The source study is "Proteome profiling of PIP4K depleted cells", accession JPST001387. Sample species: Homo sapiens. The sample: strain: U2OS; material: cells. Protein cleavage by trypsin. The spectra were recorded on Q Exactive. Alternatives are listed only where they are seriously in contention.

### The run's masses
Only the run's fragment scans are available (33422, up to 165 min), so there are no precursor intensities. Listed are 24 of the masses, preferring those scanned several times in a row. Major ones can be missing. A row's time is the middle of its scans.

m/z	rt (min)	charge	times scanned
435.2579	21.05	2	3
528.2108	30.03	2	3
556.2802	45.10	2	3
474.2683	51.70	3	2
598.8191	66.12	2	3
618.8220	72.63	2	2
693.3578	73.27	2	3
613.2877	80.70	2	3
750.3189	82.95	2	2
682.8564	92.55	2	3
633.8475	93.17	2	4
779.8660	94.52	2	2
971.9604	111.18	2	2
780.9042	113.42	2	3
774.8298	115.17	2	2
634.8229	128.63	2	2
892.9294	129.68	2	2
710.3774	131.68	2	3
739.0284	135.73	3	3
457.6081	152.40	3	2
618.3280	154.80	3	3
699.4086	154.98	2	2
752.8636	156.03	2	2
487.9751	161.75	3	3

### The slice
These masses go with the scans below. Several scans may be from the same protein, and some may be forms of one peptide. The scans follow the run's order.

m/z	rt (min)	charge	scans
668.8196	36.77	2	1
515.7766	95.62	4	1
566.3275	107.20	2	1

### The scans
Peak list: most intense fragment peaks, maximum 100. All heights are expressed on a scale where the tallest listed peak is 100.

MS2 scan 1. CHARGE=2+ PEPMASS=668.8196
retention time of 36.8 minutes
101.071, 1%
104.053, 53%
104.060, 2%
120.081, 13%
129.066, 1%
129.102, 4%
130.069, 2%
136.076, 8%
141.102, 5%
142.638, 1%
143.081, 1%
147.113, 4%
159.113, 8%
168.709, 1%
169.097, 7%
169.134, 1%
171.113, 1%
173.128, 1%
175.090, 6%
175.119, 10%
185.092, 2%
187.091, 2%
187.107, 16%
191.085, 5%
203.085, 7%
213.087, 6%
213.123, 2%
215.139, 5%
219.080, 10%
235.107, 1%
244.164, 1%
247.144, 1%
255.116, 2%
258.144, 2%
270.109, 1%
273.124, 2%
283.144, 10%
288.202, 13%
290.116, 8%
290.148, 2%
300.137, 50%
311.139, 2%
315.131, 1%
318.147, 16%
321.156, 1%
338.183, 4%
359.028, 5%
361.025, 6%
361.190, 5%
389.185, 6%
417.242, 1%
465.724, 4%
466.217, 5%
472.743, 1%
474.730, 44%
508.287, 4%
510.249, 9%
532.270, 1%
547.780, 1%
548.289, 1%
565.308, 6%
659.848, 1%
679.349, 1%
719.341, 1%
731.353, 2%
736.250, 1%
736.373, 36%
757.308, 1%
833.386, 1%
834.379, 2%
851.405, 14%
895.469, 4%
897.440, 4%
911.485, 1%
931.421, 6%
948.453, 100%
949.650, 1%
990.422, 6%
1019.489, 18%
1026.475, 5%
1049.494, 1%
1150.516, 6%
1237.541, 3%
Likeliest peptide: VSMAPDGNGGLYR
Conf.: 99%
Marked peaks: 104.053 Imm-M | 136.076 Imm-Y | 159.113 a2 | 169.097 b2-H2O | 171.113 internal GL | 175.090 internal MA-CO | 175.119 y1 | 185.092 internal PD-CO | 187.107 b2 | 191.085 internal SM-CO | 203.085 internal MA | 213.087 internal PD | 219.080 internal SM | 270.109 internal PDG | 290.116 internal SMA | 300.137 b3-H2O | 318.147 b3 | 321.156 y2-NH3 | 338.183 y2 | 361.190 a4 | 389.185 b4 | 465.724 y9-H2O^2+ | 466.217 y9-NH3^2+ | 474.730 y9^2+ | 508.287 y4 | 510.249 y10^2+ | 565.308 y5 | 679.349 y6 | 719.341 y7-NH3 | 736.373 y7 | 833.386 y8-H2O | 834.379 y8-NH3 | 851.405 y8 | 931.421 y9-NH3 | 948.453 y9 | 1019.489 y10

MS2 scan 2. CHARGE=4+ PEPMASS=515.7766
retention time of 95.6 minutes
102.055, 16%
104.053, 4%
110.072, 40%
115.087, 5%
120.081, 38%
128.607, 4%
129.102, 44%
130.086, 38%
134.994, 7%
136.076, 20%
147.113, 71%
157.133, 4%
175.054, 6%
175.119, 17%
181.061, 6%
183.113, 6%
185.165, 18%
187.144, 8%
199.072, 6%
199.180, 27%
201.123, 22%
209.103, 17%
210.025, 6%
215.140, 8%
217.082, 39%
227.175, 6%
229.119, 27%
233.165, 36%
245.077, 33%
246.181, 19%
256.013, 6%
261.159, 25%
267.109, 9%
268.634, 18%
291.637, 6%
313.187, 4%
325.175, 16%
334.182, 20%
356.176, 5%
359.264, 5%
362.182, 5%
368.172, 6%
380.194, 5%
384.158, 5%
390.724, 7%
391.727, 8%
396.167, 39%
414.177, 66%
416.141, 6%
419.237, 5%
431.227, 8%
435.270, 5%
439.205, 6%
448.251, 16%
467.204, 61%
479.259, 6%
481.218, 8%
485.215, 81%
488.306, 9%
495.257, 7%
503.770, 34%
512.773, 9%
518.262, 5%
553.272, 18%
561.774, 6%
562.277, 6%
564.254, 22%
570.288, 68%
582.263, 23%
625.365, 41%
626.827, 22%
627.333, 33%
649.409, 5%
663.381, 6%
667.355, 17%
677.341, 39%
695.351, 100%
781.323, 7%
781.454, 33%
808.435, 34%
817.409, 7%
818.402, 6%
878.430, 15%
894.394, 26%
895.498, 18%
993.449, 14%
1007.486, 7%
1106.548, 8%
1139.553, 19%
Likeliest peptide: EFHAPLIIDENGVHELVK
Conf.: 99%
Marked peaks: 102.055 a1 | 110.072 Imm-H | 120.081 Imm-F | 129.102 y1-H2O | 130.086 y1-NH3 | 147.113 y1 | 199.180 internal LI-CO | 201.123 internal ID-CO | 209.103 internal HA | 217.082 internal DE-CO | 227.175 internal LI | 229.119 internal ID | 245.077 internal DE | 246.181 y2 | 261.159 y7^3+ | 267.109 internal HE | 291.637 b5^2+ | 313.187 y5^2+ | 359.264 y3 | 362.182 internal HEL-H2O | 380.194 internal HEL | 396.167 b3-H2O | 414.177 b3 | 416.141 internal DENG | 419.237 internal HAPL | 448.251 y8^2+ | 467.204 b4-H2O | 479.259 internal VHEL | 485.215 b4 | 488.306 y4 | 503.770 y9-H2O^2+ | 512.773 y9^2+ | 561.774 y10-NH3^2+ | 562.277 y10-NH3^2+ isotope | 564.254 b5-H2O | 570.288 y10^2+ | 582.263 b5 | 625.365 y5 | 626.827 y11^2+ | 627.333 y11^2+ isotope | 667.355 a6 | 677.341 b6-H2O | 695.351 b6 | 781.454 y7 | 808.435 b7 | 895.498 y8

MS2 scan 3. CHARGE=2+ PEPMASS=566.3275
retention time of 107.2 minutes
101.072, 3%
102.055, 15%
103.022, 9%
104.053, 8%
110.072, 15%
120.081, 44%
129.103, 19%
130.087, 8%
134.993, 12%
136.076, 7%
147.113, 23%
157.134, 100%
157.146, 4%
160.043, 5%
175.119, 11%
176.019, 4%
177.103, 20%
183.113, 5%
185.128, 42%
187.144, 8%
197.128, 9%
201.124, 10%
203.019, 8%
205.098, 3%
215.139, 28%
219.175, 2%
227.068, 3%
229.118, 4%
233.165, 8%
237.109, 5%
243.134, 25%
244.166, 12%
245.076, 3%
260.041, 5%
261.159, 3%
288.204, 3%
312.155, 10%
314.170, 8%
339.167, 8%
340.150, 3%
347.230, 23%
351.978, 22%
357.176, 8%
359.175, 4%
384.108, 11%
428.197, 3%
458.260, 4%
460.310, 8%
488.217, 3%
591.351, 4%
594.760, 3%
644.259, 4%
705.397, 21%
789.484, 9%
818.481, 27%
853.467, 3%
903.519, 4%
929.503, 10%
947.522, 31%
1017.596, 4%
Likeliest peptide: ALELNMLSLK
Conf.: 99%
Marked peaks: 102.055 Imm-E | 104.053 Imm-M | 129.103 y1-H2O | 130.087 y1-NH3 | 147.113 y1 | 157.134 a2 | 183.113 internal LS-H2O | 185.128 b2 | 201.124 internal LS | 215.139 internal LE-CO | 243.134 internal LE | 314.170 b3 | 339.167 internal ELN-H2O | 347.230 y3 | 357.176 internal ELN | 359.175 internal LNM | 460.310 y4 | 488.217 internal ELNM | 591.351 y5 | 705.397 y6 | 818.481 y7 | 929.503 y8-H2O | 947.522 y8

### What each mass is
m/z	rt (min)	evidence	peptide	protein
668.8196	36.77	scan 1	VSMAPDGNGGLYR	UAP1
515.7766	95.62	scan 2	EFHAPLIIDENGVHELVK	UAP1
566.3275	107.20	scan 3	ALELNMLSLK	PSAT1

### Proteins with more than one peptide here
- Scans 1 and 2: 2 peptides of UDP-N-acetylhexosamine pyrophosphorylase (UAP1, Q16222). These scans cover residues 216-228 and 502-519 of its 522 residues.